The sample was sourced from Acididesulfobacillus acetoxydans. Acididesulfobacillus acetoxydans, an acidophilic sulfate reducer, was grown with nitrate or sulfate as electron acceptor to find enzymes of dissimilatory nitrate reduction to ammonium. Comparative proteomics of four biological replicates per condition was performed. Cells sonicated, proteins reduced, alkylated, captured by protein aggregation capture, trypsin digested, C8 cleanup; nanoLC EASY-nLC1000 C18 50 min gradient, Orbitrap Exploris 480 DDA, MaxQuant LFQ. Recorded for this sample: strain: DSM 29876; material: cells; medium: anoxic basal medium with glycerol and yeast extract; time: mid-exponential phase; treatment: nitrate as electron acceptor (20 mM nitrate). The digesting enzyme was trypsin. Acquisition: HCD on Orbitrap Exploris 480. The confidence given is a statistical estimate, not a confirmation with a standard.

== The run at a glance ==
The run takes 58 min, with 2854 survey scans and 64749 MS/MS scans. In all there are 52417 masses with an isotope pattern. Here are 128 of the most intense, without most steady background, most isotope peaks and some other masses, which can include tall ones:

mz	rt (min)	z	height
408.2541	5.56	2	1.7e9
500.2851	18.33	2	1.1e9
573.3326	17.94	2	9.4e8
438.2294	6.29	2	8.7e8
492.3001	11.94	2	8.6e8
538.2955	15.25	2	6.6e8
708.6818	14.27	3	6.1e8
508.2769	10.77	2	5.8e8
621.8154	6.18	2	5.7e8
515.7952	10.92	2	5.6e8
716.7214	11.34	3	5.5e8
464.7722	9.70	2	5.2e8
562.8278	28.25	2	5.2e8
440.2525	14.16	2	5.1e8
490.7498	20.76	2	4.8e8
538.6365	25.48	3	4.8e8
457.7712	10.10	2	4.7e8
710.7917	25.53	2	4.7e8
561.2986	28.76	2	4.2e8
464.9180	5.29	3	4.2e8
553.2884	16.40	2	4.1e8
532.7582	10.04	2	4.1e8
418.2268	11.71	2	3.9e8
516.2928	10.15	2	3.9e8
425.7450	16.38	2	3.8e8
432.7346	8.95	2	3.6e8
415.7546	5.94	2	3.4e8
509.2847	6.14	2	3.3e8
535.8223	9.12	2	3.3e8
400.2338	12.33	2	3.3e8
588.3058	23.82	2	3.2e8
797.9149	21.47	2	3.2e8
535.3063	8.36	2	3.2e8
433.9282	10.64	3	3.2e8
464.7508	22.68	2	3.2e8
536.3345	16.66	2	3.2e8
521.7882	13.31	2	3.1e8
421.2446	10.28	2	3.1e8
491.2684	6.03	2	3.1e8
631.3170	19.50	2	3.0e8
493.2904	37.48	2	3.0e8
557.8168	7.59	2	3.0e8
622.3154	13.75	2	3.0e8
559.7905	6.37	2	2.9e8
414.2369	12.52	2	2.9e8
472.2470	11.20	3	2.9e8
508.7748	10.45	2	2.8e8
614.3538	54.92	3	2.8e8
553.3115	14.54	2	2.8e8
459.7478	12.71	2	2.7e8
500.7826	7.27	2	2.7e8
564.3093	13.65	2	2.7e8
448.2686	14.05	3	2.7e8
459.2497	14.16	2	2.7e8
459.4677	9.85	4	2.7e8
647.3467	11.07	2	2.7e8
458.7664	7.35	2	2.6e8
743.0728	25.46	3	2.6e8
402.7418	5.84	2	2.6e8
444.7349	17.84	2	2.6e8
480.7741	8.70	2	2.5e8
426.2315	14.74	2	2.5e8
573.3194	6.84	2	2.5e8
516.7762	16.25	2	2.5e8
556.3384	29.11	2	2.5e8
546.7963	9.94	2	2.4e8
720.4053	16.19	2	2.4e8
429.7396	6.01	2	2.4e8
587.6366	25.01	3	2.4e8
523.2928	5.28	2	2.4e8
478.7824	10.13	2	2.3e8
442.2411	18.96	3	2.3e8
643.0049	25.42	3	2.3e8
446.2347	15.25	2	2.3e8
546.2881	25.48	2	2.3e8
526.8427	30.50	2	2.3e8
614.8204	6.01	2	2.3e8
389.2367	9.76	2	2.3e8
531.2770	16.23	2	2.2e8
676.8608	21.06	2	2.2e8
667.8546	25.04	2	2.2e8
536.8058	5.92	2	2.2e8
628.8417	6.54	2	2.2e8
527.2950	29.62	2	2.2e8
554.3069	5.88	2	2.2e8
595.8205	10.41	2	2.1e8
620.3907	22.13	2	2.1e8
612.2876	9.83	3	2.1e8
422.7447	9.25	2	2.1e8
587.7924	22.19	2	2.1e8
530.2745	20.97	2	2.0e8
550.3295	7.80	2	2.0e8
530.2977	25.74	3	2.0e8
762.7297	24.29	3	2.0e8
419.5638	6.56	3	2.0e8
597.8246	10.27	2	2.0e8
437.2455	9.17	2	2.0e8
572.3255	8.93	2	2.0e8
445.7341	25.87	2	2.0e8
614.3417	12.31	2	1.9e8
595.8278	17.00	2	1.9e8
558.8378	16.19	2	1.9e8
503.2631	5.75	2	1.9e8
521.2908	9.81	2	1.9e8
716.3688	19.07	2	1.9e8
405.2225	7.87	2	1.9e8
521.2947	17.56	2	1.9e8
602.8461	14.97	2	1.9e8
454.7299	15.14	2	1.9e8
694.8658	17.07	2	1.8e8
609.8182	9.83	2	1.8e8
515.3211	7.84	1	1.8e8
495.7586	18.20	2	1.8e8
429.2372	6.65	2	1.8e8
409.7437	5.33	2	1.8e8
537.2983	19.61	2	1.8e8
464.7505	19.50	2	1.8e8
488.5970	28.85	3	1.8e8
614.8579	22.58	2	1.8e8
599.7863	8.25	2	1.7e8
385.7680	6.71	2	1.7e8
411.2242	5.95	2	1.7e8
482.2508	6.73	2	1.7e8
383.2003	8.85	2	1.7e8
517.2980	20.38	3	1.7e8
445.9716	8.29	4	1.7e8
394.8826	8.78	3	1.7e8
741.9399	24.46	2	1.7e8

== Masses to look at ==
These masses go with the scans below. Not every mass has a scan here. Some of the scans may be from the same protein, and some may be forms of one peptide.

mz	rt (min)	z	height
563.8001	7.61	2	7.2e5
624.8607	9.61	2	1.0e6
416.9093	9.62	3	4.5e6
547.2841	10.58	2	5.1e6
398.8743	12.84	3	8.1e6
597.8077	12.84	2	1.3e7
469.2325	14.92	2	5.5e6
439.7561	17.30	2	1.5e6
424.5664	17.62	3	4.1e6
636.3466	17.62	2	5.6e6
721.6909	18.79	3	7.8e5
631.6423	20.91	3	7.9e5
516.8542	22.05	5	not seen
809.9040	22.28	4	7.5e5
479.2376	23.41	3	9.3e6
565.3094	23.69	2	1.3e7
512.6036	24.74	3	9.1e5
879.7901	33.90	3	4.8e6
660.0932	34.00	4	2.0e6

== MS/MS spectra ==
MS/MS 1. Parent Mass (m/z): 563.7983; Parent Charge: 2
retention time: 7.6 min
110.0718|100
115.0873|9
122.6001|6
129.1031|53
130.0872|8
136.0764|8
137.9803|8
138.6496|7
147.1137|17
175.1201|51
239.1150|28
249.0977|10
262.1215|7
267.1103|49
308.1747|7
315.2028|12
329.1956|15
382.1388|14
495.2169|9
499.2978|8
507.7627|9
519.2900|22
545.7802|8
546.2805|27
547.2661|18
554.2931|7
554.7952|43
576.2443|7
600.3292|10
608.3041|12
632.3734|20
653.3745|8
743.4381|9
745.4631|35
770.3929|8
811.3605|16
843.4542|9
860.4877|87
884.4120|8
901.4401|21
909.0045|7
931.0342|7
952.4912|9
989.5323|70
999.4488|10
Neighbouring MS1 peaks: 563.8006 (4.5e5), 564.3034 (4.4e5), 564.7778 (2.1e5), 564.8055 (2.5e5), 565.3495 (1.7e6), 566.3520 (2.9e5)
Ion assignments: 175.1201: y1, 519.2900: y4, 632.3734: y5, 745.4631: y6, 860.4877: y7, 989.5323: y8, 267.1103: b2, 382.1388: b3, 495.2169: b4, 608.3041: b5, 952.4912: b8, 308.1747: y5-NH3²⁺, 843.4542: y7-NH3, 249.0977: b2-H2O, 239.1150: a2, 554.7952: precursor-H2O²⁺, 110.0718: H immonium
Peptide call: HEDLLKTDR
Posterior probability: 0.99

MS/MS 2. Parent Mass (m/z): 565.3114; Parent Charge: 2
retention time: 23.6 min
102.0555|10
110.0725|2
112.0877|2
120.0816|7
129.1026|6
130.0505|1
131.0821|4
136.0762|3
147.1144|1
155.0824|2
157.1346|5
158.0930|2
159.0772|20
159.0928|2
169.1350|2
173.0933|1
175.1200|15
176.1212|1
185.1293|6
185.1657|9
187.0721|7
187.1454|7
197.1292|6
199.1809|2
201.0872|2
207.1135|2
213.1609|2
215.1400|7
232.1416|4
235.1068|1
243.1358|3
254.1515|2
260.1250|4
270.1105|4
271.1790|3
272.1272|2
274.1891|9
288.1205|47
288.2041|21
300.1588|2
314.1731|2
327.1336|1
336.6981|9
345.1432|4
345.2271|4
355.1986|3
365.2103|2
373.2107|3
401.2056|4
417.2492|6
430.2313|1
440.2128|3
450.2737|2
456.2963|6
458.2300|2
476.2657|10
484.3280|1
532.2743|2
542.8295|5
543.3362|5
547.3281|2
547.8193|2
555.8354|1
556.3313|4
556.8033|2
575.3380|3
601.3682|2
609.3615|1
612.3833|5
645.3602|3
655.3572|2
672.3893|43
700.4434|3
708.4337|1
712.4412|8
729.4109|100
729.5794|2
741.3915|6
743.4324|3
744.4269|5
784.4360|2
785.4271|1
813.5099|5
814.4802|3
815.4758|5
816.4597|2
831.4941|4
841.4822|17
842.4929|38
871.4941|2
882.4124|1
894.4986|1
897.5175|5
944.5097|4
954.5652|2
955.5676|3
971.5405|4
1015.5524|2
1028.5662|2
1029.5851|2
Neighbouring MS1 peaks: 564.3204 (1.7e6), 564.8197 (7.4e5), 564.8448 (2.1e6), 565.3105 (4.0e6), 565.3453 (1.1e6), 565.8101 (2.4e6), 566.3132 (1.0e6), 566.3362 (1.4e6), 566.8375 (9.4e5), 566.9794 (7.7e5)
Ion assignments: 175.1200: y1, 232.1416: y2, 345.2271: y3, 476.2657: y4, 575.3380: y5, 672.3893: y6, 336.6981: y6²⁺, 729.4109: y7, 365.2103: y7²⁺, 842.4929: y8, 971.5405: y9, 1028.5662: y10, 159.0772: b2, 288.1205: b3, 401.2056: b4, 458.2300: b5, 158.0930: y1-NH3, 655.3572: y6-NH3, 270.1105: b3-H2O, 440.2128: b5-H2O, 131.0821: a2, 260.1250: a3, 373.2107: a4, 430.2313: a5, 155.0824: internal GP, 169.1350: internal PV-CO, 187.0721: internal GE, 197.1292: internal PV, 243.1358: internal EI, 254.1515: internal GPV, 300.1588: internal GEI, 102.0555: E immonium, 112.0877: R-NH3 immonium, 176.1212: y1 isotope
Peptide call: TGEIGPVMLGR
Posterior probability: 0.99
Probable co-eluting peptide: TLLRLDEIR, 2+, precursor 564.84. Ions: 215.1400: b2, 288.2041: y2, 417.2492: y3, 484.3280: b4, 532.2743: y4, 645.3602: y5, 712.4412: b6, 841.4822: b7, 954.5652: b8

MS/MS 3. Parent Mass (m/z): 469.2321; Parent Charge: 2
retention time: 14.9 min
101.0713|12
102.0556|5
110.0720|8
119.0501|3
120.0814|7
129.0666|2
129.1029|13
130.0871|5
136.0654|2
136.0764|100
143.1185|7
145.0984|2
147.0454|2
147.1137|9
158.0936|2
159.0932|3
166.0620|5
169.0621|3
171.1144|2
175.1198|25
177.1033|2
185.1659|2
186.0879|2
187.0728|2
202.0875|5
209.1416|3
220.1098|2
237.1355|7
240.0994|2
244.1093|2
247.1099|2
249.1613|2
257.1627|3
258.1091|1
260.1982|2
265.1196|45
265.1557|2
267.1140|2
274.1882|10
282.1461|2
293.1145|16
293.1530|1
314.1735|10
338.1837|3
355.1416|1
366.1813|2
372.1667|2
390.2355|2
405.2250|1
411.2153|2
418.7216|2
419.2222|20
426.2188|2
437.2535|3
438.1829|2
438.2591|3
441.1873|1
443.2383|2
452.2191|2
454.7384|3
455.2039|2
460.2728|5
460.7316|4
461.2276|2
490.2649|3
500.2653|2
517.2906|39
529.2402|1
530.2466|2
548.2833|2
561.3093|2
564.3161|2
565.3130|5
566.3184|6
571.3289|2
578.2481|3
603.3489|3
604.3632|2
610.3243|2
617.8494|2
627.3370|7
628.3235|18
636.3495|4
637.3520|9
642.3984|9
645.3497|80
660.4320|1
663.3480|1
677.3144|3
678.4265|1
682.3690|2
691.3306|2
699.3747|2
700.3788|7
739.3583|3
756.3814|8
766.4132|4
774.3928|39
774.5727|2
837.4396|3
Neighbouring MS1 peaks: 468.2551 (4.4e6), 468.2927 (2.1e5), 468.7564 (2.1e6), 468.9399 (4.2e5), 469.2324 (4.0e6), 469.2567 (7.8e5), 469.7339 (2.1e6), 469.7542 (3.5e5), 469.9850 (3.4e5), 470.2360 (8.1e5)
Ion assignments: 175.1198: y1, 274.1882: y2, 460.2728: y3, 517.2906: y4, 645.3497: y5, 774.3928: y6, 293.1145: b2, 158.0936: y1-NH3, 257.1627: y2-NH3, 443.2383: y3-NH3, 500.2653: y4-NH3, 628.3235: y5-NH3, 756.3814: y6-H2O, 265.1196: a2, 186.0879: internal QG, 240.0994: internal EQ-H2O, 244.1093: internal GW, 258.1091: internal EQ, 372.1667: internal QGW, 101.0713: Q immonium, 102.0556: E immonium, 136.0764: Y immonium, 159.0932: W immonium
Peptide call: YEQGWVR
Posterior probability: 0.99

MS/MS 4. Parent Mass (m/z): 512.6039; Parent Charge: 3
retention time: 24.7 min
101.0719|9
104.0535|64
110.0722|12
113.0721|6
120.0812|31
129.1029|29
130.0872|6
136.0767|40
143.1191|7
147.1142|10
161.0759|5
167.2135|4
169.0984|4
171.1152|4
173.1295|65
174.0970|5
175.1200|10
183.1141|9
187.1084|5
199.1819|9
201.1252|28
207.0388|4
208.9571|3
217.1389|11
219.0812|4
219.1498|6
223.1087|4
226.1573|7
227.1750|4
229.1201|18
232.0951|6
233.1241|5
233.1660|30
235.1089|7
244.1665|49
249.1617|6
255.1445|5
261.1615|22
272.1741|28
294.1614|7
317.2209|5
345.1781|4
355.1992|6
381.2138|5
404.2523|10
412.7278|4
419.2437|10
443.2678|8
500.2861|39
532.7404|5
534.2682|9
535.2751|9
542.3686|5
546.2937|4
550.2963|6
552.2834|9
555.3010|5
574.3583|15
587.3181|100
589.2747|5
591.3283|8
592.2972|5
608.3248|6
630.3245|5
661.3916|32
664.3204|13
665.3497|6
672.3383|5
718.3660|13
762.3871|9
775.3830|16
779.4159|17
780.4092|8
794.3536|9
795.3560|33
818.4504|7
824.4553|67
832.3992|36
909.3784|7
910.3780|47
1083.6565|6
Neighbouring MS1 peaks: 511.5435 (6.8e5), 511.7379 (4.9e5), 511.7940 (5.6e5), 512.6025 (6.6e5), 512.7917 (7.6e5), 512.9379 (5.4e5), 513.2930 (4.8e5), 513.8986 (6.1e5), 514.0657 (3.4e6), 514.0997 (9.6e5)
Ion assignments: 147.1142: y1, 244.1665: y2, 443.2678: y4, 500.2861: y5, 587.3181: y6, 294.1614: y6²⁺, 718.3660: y7, 775.3830: y8, 832.3992: y9, 261.1615: b2, 591.3283: b6, 818.4504: b9, 129.1029: y1-H2O, 130.0872: y1-NH3, 226.1573: y2-H2O, 355.1992: y3-NH3, 233.1660: a2, 232.0951: internal SSG, 345.1781: internal SSGL, 101.0719: Q immonium, 104.0535: M immonium, 120.0812: F immonium
Peptide call: LFVSSGLGGMSGAQPK
Posterior probability: 0.99
Probable co-eluting peptide: IDMEDFPR, 2+, precursor 511.74. Ions: 175.1200: y1, 229.1201: b2, 272.1741: y2, 419.2437: y3, 534.2682: y4, 794.3536: y6, 909.3784: y7

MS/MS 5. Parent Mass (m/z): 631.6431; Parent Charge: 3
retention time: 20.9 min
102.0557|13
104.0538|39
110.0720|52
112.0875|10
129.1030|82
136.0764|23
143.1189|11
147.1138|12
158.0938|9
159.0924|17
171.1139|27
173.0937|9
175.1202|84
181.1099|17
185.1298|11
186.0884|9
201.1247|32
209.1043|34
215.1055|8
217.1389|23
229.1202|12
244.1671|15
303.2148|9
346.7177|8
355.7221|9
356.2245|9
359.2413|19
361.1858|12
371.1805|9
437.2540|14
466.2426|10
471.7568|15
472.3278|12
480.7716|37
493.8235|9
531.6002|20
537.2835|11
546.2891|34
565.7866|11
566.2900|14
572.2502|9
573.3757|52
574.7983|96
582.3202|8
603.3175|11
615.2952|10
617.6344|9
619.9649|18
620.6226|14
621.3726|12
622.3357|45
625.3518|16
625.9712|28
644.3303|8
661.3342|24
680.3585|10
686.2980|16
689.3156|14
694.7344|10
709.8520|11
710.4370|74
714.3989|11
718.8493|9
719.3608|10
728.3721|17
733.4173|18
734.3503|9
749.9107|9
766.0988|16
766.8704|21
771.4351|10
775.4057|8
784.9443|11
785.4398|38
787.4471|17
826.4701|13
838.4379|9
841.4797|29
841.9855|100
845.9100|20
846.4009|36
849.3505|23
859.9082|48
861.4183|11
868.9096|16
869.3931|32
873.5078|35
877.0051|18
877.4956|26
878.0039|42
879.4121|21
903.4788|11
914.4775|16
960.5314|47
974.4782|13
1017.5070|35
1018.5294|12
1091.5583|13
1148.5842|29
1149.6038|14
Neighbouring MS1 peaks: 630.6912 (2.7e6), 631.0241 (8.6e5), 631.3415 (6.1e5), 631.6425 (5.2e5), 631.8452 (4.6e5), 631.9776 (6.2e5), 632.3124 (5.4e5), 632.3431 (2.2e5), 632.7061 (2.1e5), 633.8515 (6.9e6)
Ion assignments: 175.1202: y1, 361.1858: y3, 466.2426: y7²⁺, 661.3342: y10²⁺, 718.8493: y11²⁺, 186.0884: b2, 572.2502: b5, 686.2980: b6, 849.3505: b7, 766.8704: b12²⁺, 859.9082: b14²⁺, 615.2952: y5-NH3, 728.3721: y6-NH3, 709.8520: y11-H2O²⁺, 845.9100: y13-NH3²⁺, 158.0938: a2, 625.9712: precursor-NH3³⁺, 112.0875: R-NH3 immonium, 136.0764: Y immonium, 159.0924: W immonium
Peptide call: GQDRDNYIWIRDADR
Posterior probability: 0.99
Probable co-eluting peptide: IGMSYHTLAIR, 2+, precursor 631.34. Ions: 171.1139: b2, 359.2413: y3, 472.3278: y4, 573.3757: y5, 689.3156: b6, 710.4370: y6, 960.5314: y8, 974.4782: b9

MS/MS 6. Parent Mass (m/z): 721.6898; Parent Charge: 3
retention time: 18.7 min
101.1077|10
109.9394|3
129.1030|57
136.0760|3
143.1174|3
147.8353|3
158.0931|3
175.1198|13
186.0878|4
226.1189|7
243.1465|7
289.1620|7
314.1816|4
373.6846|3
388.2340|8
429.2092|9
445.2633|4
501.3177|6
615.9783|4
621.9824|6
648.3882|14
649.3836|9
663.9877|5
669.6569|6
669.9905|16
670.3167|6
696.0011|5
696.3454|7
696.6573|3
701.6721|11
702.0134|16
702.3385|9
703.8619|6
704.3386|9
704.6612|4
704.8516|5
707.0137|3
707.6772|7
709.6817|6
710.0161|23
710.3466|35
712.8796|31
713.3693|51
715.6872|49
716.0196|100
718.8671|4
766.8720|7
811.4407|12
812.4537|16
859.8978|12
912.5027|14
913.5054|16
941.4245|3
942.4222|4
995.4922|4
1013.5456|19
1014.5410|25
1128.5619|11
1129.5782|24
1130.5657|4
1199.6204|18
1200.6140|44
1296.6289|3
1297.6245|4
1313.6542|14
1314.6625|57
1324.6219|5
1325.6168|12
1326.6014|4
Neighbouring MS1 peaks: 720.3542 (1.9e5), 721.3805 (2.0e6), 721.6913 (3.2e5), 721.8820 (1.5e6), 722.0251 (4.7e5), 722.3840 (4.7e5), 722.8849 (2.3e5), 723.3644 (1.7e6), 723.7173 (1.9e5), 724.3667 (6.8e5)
Relative to scan 5, the neutral mass is about 270.14 Da heavier. Recurring here: that scan's b2, b12²⁺, b14²⁺ and y1.
Ion assignments: 175.1198: y1, 289.1620: y2, 445.2633: y3, 373.6846: y6²⁺, 186.0878: b2, 766.8720: b12²⁺, 859.8978: b14²⁺, 158.0931: a2, 715.6872: precursor-H2O³⁺, 716.0196: precursor-NH3³⁺, 136.0760: Y immonium
Peptide call: GQDRDNYIWIRDADRNR
Posterior probability: 0.90
Probable co-eluting peptide: KNADTTYFIVNR, 2+, precursor 721.38. Ions: 243.1465: b2, 314.1816: b3, 388.2340: y3, 429.2092: b4, 501.3177: y4, 648.3882: y5, 912.5027: y7, 1013.5456: y8, 1313.6542: y11

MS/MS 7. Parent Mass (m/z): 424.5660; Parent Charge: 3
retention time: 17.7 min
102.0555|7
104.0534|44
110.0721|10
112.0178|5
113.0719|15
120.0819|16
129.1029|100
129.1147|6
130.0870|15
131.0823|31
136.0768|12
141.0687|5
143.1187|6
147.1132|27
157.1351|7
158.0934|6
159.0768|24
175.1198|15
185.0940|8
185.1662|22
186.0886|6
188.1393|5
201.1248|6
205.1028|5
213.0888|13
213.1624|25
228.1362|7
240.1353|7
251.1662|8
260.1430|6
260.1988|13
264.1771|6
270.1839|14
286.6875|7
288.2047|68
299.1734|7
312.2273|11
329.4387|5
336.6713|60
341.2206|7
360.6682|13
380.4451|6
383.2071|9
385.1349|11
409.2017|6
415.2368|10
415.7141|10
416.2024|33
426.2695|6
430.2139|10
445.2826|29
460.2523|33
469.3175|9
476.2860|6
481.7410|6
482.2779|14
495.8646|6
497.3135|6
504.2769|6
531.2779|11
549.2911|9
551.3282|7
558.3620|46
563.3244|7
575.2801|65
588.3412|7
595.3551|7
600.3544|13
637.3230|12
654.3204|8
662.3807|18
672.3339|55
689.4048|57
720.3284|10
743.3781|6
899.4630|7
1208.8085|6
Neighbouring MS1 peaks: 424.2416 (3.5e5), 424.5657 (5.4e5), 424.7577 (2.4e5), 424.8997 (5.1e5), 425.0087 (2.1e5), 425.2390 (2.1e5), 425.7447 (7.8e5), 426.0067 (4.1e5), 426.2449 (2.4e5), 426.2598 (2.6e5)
Ion assignments: 175.1198: y1, 288.2047: y2, 460.2523: y4, 575.2801: y5, 672.3339: y6, 336.6713: y6²⁺, 743.3781: y7, 899.4630: y9, 260.1430: b2, 600.3544: b6, 549.2911: b11²⁺, 158.0934: y1-NH3, 654.3204: y6-H2O, 228.1362: internal GVA, 270.1839: internal LGV, 341.2206: internal LGVA, 385.1349: internal PDGD, 104.0534: M immonium, 129.1147: R immonium
Peptide call: MKLGVAPDGDLR
Posterior probability: 0.99

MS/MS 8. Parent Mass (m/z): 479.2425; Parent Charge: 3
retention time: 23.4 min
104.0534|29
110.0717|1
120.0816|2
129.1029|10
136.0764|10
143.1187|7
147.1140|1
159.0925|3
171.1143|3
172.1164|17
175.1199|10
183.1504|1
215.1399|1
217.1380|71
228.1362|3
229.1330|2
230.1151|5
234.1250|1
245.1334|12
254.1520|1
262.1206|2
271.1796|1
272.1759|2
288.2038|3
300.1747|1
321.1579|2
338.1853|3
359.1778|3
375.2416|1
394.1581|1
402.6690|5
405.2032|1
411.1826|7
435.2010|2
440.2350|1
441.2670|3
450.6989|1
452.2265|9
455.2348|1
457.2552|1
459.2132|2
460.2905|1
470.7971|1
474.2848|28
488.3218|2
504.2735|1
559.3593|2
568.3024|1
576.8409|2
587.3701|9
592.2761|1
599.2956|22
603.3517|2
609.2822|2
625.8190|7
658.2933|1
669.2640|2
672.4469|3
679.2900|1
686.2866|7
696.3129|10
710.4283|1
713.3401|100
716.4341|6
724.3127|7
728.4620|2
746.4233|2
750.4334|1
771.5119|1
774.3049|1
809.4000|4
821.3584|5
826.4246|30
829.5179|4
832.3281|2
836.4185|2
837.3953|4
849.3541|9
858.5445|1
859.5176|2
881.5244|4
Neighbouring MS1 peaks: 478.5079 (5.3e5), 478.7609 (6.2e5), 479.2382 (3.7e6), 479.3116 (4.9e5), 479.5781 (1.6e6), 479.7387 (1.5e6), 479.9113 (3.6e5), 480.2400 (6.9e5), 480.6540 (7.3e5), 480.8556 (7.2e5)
Relative to scan 5, the neutral mass is about 457.20 Da lighter. Shared peaks include that scan's b6, b7 and y1.
Ion assignments: 175.1199: y1, 288.2038: y2, 474.2848: y3, 587.3701: y4, 750.4334: y5, 568.3024: y8²⁺, 625.8190: y9²⁺, 686.2866: b6, 849.3541: b7, 271.1796: y2-NH3, 457.2552: y3-NH3, 229.1330: y3-NH3²⁺, 669.2640: b6-NH3, 832.3281: b7-NH3, 658.2933: a6, 821.3584: a7, 136.0764: Y immonium, 159.0925: W immonium
Peptide call: GQDRDNYIWIR
Posterior probability: 0.99

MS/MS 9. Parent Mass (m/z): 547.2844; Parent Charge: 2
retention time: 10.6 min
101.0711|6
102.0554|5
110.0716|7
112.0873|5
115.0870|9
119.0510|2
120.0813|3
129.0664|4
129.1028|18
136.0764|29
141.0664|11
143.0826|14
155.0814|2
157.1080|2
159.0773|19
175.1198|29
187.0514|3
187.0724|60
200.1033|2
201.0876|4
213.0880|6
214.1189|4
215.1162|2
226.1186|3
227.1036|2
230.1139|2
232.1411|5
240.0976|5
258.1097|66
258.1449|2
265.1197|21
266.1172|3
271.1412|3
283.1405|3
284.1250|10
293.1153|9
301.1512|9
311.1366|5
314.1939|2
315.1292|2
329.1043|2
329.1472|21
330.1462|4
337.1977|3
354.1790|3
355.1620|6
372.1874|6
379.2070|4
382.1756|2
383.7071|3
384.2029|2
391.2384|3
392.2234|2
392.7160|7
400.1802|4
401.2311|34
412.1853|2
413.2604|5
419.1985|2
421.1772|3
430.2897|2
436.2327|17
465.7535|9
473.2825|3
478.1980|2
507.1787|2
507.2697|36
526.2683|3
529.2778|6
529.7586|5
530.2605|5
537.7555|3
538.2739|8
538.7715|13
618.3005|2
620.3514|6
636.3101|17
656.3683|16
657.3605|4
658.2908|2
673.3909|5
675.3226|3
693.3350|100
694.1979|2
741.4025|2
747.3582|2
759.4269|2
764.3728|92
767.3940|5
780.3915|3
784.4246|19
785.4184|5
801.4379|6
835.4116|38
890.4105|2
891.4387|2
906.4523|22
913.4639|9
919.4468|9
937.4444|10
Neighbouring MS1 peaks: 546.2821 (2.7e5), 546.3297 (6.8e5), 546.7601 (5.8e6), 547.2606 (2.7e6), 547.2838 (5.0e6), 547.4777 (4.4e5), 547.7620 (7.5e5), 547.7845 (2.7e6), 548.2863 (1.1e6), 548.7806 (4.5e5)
Compared with scan 3, the neutral mass is about 156.10 Da heavier. The peaks in common include that scan's b2 and y1. Shifted by that mass: that scan's y2 to 430.2897 (y3 here), y4 to 673.3909 (y5 here), y5 to 801.4379 (y6 here).
Ion assignments: 175.1198: y1, 430.2897: y3, 673.3909: y5, 337.1977: y5²⁺, 801.4379: y6, 401.2311: y6²⁺, 465.7535: y7²⁺, 293.1153: b2, 421.1772: b3, 478.1980: b4, 919.4468: b7, 157.1080: y1-H2O, 314.1939: y2-NH3, 413.2604: y3-NH3, 656.3683: y5-NH3, 784.4246: y6-NH3, 392.7160: y6-NH3²⁺, 913.4639: y7-NH3, 265.1197: a2, 538.2739: precursor-H2O²⁺, 538.7715: precursor-NH3²⁺, 315.1292: internal EQG, 101.0711: Q immonium, 102.0554: E immonium, 112.0873: R-NH3 immonium, 136.0764: Y immonium
Peptide call: YEQGWVRR
Posterior probability: 0.99
Probable co-eluting peptide: GEAAAGEAGFGR, 2+, precursor 546.76. Ions: 187.0724: b2, 232.1411: y2, 258.1097: b3, 329.1472: b4, 436.2327: y4, 507.2697: y5, 636.3101: y6, 693.3350: y7, 764.3728: y8, 835.4116: y9, 906.4523: y10

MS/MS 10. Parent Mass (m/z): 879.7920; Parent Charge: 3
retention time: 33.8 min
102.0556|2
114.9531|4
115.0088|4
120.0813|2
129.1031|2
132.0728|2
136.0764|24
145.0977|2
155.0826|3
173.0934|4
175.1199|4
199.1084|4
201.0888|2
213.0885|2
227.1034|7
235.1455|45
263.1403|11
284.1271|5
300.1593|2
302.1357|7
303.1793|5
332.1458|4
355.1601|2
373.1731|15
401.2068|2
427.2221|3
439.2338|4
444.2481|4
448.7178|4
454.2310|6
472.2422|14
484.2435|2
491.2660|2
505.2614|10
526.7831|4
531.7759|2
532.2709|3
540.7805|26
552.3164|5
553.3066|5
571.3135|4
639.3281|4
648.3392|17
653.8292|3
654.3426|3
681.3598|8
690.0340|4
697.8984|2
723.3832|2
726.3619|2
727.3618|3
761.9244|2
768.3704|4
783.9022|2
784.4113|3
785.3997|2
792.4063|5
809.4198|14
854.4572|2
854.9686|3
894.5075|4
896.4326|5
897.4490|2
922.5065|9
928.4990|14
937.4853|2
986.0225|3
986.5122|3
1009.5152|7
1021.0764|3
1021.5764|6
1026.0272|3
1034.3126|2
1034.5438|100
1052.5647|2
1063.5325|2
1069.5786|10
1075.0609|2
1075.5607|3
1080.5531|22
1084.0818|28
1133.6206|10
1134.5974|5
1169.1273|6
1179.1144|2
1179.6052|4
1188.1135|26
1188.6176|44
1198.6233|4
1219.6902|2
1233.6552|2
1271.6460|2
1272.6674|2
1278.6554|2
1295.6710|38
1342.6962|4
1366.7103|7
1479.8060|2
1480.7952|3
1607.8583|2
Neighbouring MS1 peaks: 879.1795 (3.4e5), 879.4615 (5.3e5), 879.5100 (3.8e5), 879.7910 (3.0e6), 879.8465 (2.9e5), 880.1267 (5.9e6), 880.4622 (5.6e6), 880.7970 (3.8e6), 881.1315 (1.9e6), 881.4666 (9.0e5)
Ion assignments: 175.1199: y1, 439.2338: y3, 552.3164: y4, 681.3598: y5, 809.4198: y6, 922.5065: y7, 1069.5786: y8, 1198.6233: y9, 1295.6710: y10, 648.3392: y10²⁺, 1366.7103: y11, 1479.8060: y12, 1607.8583: y13, 937.4853: y15²⁺, 1075.0609: y17²⁺, 1188.1135: y19²⁺, 263.1403: b2, 1271.6460: b10, 1342.6962: b11, 792.4063: y6-NH3, 1052.5647: y8-NH3, 526.7831: y8-NH3²⁺, 1278.6554: y10-NH3, 639.3281: y10-H2O²⁺, 1179.1144: y19-H2O²⁺, 1179.6052: y19-NH3²⁺, 235.1455: a2, 768.3704: internal PEKFHE, 102.0556: E immonium, 120.0813: F immonium, 136.0764: Y immonium, 1075.5607: y17²⁺ isotope, 1188.6176: y19²⁺ isotope
Peptide call: YVPEKFHEQLAPEFLQELYTR
Posterior probability: 0.99
Probable co-eluting peptide: ATEAVVPDFWQSAPLERPVIEQR, 3+, precursor 880.13. Ions: 173.0934: b2, 302.1357: b3, 303.1793: y2, 373.1731: b4, 472.2422: b5, 571.3135: b6

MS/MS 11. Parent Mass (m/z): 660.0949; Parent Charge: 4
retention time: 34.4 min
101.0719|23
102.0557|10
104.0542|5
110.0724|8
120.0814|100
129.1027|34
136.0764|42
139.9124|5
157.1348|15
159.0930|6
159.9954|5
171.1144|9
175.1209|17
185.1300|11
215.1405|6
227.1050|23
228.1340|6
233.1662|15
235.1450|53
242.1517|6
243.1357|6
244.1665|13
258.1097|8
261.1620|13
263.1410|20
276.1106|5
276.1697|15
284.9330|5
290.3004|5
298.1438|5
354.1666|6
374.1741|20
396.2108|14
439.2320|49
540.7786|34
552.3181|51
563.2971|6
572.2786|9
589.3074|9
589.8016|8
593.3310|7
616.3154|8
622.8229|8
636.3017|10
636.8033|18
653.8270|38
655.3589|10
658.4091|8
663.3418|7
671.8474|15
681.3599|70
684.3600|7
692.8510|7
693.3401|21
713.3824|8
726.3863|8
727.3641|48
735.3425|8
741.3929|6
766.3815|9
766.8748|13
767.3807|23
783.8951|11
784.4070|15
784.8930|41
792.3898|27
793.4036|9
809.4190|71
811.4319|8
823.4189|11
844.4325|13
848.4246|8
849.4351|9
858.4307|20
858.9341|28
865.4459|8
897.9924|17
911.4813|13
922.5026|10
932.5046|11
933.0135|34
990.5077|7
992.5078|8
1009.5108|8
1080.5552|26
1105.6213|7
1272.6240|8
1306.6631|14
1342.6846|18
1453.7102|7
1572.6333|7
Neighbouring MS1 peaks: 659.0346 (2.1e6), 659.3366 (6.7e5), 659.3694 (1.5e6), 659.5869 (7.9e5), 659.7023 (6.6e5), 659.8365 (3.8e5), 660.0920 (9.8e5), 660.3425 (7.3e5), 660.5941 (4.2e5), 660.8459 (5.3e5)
The same neutral mass as scan 10, at another charge. Shared peaks include that scan's b2, b11, y1, y3, y4, y5, y6 and y7.
Ion assignments: 175.1209: y1, 276.1697: y2, 439.2320: y3, 552.3181: y4, 681.3599: y5, 809.4190: y6, 922.5026: y7, 263.1410: b2, 1342.6846: b11, 671.8474: b11²⁺, 784.8930: b13²⁺, 858.4307: b14²⁺, 792.3898: y6-NH3, 396.2108: y6-H2O²⁺, 235.1450: a2, 157.1348: internal LA-CO, 185.1300: internal LA, 215.1405: internal EL-CO, 227.1050: internal PE, 233.1662: internal FL-CO, 242.1517: internal QL, 243.1357: internal EL, 258.1097: internal EQ, 261.1620: internal FL, 298.1438: internal APE, 374.1741: internal PEF, 101.0719: Q immonium, 102.0557: E immonium, 110.0724: H immonium, 120.0814: F immonium, 136.0764: Y immonium, 858.9341: b14²⁺ isotope
Peptide call: YVPEKFHEQLAPEFLQELYTR
Posterior probability: 0.99

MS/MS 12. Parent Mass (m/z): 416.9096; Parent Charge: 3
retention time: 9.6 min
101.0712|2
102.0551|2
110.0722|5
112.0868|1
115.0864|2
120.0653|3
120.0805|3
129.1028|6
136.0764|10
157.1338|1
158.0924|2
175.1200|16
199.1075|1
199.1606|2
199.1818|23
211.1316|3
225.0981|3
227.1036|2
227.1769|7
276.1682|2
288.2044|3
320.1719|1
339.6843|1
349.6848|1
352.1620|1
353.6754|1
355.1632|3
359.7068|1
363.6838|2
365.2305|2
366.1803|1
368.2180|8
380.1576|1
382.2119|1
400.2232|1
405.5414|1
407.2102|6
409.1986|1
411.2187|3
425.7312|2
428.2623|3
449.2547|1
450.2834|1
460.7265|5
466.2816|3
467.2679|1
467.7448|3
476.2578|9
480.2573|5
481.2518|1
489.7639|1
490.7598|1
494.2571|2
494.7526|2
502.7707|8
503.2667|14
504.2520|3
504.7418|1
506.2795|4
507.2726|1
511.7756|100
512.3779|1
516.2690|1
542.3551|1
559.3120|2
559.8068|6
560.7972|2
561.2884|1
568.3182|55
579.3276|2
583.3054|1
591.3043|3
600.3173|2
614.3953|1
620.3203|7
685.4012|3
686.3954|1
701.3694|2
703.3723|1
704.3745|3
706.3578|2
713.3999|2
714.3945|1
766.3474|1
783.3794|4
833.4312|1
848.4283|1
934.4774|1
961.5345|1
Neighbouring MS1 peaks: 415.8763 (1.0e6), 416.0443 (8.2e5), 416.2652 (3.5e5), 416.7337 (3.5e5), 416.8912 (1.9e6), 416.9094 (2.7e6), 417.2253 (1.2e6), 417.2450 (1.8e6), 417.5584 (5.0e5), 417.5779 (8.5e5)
Ion assignments: 175.1200: y1, 450.2834: y3, 579.3276: y4, 368.2180: y5²⁺, 425.7312: y6²⁺, 476.2578: y7²⁺, 511.7756: y8²⁺, 568.3182: y9²⁺, 227.1769: b2, 400.2232: b7²⁺, 158.0924: y1-NH3, 359.7068: y5-NH3²⁺, 833.4312: y6-NH3, 934.4774: y7-NH3, 467.7448: y7-NH3²⁺, 502.7707: y8-H2O²⁺, 503.2667: y8-NH3²⁺, 559.3120: y9-H2O²⁺, 559.8068: y9-NH3²⁺, 199.1818: a2, 102.0551: E immonium, 112.0868: R-NH3 immonium, 120.0805: F immonium
Peptide call: LLATDREKFR
Posterior probability: 0.99
Probable co-eluting peptide: KLSHYNVMTR, 3+, precursor 416.89. Ions: 276.1682: y2, 407.2102: y3, 466.2816: b4, 506.2795: y4, 620.3203: y5

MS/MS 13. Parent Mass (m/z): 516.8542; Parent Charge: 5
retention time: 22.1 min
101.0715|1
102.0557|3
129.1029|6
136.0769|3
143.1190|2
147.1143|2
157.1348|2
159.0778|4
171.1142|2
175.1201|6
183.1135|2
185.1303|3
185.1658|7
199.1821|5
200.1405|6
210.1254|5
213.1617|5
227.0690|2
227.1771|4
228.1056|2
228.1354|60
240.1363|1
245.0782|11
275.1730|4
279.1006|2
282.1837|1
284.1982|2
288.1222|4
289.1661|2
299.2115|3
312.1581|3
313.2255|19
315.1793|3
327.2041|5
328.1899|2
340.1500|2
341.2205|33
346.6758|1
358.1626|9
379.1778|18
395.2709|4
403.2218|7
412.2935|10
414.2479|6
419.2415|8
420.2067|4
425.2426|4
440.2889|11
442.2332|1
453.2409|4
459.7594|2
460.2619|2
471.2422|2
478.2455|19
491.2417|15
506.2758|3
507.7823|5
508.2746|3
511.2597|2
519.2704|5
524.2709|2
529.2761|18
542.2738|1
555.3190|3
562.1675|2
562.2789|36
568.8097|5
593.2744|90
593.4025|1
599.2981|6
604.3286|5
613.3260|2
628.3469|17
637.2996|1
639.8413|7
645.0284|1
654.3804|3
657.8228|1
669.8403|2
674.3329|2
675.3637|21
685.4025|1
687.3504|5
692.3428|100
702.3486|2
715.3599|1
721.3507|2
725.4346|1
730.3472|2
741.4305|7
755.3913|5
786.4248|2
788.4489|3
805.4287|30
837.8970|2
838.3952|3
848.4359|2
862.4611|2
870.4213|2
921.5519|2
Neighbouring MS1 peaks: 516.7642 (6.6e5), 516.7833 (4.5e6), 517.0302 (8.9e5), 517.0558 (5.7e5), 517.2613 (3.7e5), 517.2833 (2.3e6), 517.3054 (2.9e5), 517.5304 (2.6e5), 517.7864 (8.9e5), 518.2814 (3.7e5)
Relative to scan 2, the neutral mass is about 1450.63 Da heavier. The peaks in common include that scan's b2, b3 and y1.
Ion assignments: 175.1201: y1, 419.2415: y3, 210.1254: y3²⁺, 506.2758: y4, 599.2981: y16³⁺, 159.0778: b2, 288.1222: b3, 102.0557: E immonium
Peptide call: TGEIGPVMLGRDHHDVSGTDSPFR
Posterior probability: 0.90
Probable co-eluting peptide: EDIIAAMNR, 2+, precursor 516.76. Ions: 245.0782: b2, 289.1661: y2, 358.1626: b3, 420.2067: y3, 491.2417: y4, 562.2789: y5, 613.3260: b6, 675.3637: y6, 788.4489: y7

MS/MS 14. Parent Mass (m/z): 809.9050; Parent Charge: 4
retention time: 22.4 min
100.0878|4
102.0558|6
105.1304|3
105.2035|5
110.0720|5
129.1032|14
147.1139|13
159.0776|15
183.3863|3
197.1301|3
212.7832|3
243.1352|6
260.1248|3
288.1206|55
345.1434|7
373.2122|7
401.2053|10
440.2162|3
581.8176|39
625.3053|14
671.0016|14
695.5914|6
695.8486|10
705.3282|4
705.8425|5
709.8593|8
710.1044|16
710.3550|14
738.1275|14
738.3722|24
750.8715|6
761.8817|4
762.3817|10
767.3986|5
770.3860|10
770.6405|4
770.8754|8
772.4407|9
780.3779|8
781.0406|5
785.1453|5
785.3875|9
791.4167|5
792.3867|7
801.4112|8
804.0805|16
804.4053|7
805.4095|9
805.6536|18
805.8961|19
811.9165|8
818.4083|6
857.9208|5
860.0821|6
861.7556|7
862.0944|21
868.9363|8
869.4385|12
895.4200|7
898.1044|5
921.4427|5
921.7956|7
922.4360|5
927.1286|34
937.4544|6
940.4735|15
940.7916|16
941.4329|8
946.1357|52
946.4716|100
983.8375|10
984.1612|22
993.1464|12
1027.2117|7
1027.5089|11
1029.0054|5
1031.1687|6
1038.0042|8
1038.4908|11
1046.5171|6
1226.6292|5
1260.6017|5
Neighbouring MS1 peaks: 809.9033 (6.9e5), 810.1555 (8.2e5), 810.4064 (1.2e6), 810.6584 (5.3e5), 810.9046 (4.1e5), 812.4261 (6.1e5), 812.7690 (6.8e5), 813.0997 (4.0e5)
Relative to scan 2, this peptide measures about 2106.98 Da heavier. The peaks in common include that scan's b2, b3 and b4.
Ion assignments: 147.1139: y1, 581.8176: y10²⁺, 761.8817: y14²⁺, 868.9363: y16²⁺, 937.4544: y17²⁺, 625.3053: y17³⁺, 671.0016: y18³⁺, 780.3779: y21³⁺, 861.7556: y23³⁺, 927.1286: y25³⁺, 946.1357: y26³⁺, 983.8375: y27³⁺, 738.1275: y27⁴⁺, 770.3860: y28⁴⁺, 159.0776: b2, 288.1206: b3, 401.2053: b4, 785.3875: b8, 1226.6292: b12, 750.8715: b14²⁺, 857.9208: b16²⁺, 1038.0042: b20²⁺, 993.1464: b28³⁺, 129.1032: y1-H2O, 709.8593: y13-NH3²⁺, 440.2162: b5-H2O, 921.4427: b18-NH3²⁺, 260.1248: a3, 373.2122: a4, 805.4095: precursor-H2O⁴⁺, 805.6536: precursor-NH3⁴⁺, 197.1301: internal PV, 243.1352: internal EI, 102.0558: E immonium, 110.0720: H immonium, 738.3722: y27⁴⁺ isotope, 770.6405: y28⁴⁺ isotope, 869.4385: y16²⁺ isotope, 946.4716: y26³⁺ isotope
Peptide call: TGEIGPVMLGRDHHDVSGTDSPFRETANIK
Posterior probability: 0.90

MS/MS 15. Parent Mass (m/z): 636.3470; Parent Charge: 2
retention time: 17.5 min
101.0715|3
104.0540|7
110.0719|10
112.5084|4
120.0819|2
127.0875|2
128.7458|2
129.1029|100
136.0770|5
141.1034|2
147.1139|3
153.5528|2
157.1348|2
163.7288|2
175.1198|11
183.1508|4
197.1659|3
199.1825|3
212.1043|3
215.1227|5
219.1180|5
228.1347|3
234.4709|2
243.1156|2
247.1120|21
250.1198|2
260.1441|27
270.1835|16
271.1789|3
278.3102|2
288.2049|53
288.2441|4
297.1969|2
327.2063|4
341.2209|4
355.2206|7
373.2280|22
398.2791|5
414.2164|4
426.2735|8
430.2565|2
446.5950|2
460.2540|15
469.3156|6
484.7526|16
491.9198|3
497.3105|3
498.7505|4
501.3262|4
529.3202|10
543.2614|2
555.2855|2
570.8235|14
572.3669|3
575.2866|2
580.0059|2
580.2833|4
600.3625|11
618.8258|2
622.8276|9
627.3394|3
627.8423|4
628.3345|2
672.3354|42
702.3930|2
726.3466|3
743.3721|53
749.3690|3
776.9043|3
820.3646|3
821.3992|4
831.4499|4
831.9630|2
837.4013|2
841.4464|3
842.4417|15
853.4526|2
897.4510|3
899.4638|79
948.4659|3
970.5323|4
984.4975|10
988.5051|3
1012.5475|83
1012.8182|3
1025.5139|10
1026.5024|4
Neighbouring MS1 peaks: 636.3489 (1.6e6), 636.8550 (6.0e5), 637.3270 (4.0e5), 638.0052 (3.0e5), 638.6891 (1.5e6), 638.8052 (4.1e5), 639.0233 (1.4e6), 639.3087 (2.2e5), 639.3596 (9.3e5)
Same neutral mass as scan 7, at another charge and at about the same time. The peaks in common include that scan's b6, y1, y2, y4, y5, y6, y7 and y9.
Ion assignments: 175.1198: y1, 288.2049: y2, 460.2540: y4, 575.2866: y5, 672.3354: y6, 743.3721: y7, 842.4417: y8, 899.4638: y9, 1012.5475: y10, 570.8235: y11²⁺, 260.1441: b2, 373.2280: b3, 529.3202: b5, 600.3625: b6, 271.1789: y2-NH3, 726.3466: y7-NH3, 243.1156: b2-NH3, 355.2206: b3-H2O, 501.3262: a5, 627.3394: precursor-H2O²⁺, 228.1347: internal GVA, 270.1835: internal LGV, 341.2209: internal LGVA, 398.2791: internal KLGV, 104.0540: M immonium, 627.8423: precursor-H2O²⁺ isotope
Peptide call: MKLGVAPDGDLR
Posterior probability: 0.99

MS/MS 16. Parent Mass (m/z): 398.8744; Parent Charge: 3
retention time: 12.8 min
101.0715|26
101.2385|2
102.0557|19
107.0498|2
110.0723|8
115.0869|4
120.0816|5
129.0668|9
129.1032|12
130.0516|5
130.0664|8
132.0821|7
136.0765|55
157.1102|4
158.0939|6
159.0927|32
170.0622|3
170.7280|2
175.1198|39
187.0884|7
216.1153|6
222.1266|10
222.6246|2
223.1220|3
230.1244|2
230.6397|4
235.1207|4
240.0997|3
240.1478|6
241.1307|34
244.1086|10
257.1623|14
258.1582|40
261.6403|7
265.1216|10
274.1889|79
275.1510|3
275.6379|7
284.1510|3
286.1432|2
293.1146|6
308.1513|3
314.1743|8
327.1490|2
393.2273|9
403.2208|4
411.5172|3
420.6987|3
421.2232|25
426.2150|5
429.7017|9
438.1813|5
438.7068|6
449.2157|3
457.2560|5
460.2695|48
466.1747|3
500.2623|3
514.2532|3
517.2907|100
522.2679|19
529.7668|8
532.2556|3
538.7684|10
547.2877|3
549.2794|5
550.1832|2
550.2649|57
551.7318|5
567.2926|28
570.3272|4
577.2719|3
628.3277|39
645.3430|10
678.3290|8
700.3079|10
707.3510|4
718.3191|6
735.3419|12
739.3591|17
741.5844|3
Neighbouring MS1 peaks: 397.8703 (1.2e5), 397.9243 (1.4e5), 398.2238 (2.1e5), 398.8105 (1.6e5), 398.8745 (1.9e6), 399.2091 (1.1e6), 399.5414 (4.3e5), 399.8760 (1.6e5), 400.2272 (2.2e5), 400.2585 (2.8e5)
Compared with scan 3, this peptide measures about 257.15 Da heavier. The peaks in common include that scan's y1, y2, y3, y4 and y5. Shifted by that mass: that scan's b2 to 550.2649 (b4 here).
Ion assignments: 175.1198: y1, 274.1889: y2, 460.2695: y3, 230.6397: y3²⁺, 517.2907: y4, 645.3430: y5, 547.2877: y8²⁺, 258.1582: b2, 421.2232: b3, 550.2649: b4, 275.6379: b4²⁺, 678.3290: b5, 735.3419: b6, 157.1102: y1-H2O, 158.0939: y1-NH3, 257.1623: y2-NH3, 222.1266: y3-NH3²⁺, 500.2623: y4-NH3, 628.3277: y5-NH3, 538.7684: y8-NH3²⁺, 240.1478: b2-H2O, 241.1307: b2-NH3, 532.2556: b4-H2O, 718.3191: b6-NH3, 393.2273: a3, 522.2679: a4, 707.3510: a6, 216.1153: internal GW-CO, 244.1086: internal GW, 265.1216: internal YE-CO, 293.1146: internal YE, 449.2157: internal RYE, 101.0715: Q immonium, 102.0557: E immonium, 136.0765: Y immonium, 159.0927: W immonium
Peptide call: TRYEQGWVR
Posterior probability: 0.99

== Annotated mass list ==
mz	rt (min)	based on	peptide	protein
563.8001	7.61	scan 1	HEDLLKTDR	hutU
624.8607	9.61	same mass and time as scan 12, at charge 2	LLATDREKFR	hutU
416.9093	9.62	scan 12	LLATDREKFR	hutU
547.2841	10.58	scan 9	YEQGWVRR	hutU
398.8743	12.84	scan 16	TRYEQGWVR	hutU
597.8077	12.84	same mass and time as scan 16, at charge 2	TRYEQGWVR	hutU
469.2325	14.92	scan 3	YEQGWVR	hutU
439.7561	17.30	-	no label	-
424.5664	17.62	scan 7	MKLGVAPDGDLR	hutU
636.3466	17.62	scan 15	MKLGVAPDGDLR	hutU
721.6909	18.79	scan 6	GQDRDNYIWIRDADRNR	hutU
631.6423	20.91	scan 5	GQDRDNYIWIRDADR	hutU
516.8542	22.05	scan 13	TGEIGPVMLGRDHHDVSGTDSPFR	hutU
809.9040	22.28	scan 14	TGEIGPVMLGRDHHDVSGTDSPFRETANIK	hutU
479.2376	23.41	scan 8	GQDRDNYIWIR	hutU
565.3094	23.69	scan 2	TGEIGPVMLGR	hutU
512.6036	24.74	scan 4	LFVSSGLGGMSGAQPK	hutU
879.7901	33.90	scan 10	YVPEKFHEQLAPEFLQELYTR	hutU
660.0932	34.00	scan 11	YVPEKFHEQLAPEFLQELYTR	hutU

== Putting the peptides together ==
- Scans 1, 2, 3, 4, 5, 6, 7, 8, 9, 10, 11, 12, 13, 14, 15 and 16: 14 peptides of Urocanate hydratase (hutU, A0A8S0W209). These scans cover residues 57-77, 238-249, 252-267, 288-297, 371-380, 465-473, 485-501 and 531-560 of its 679 residues.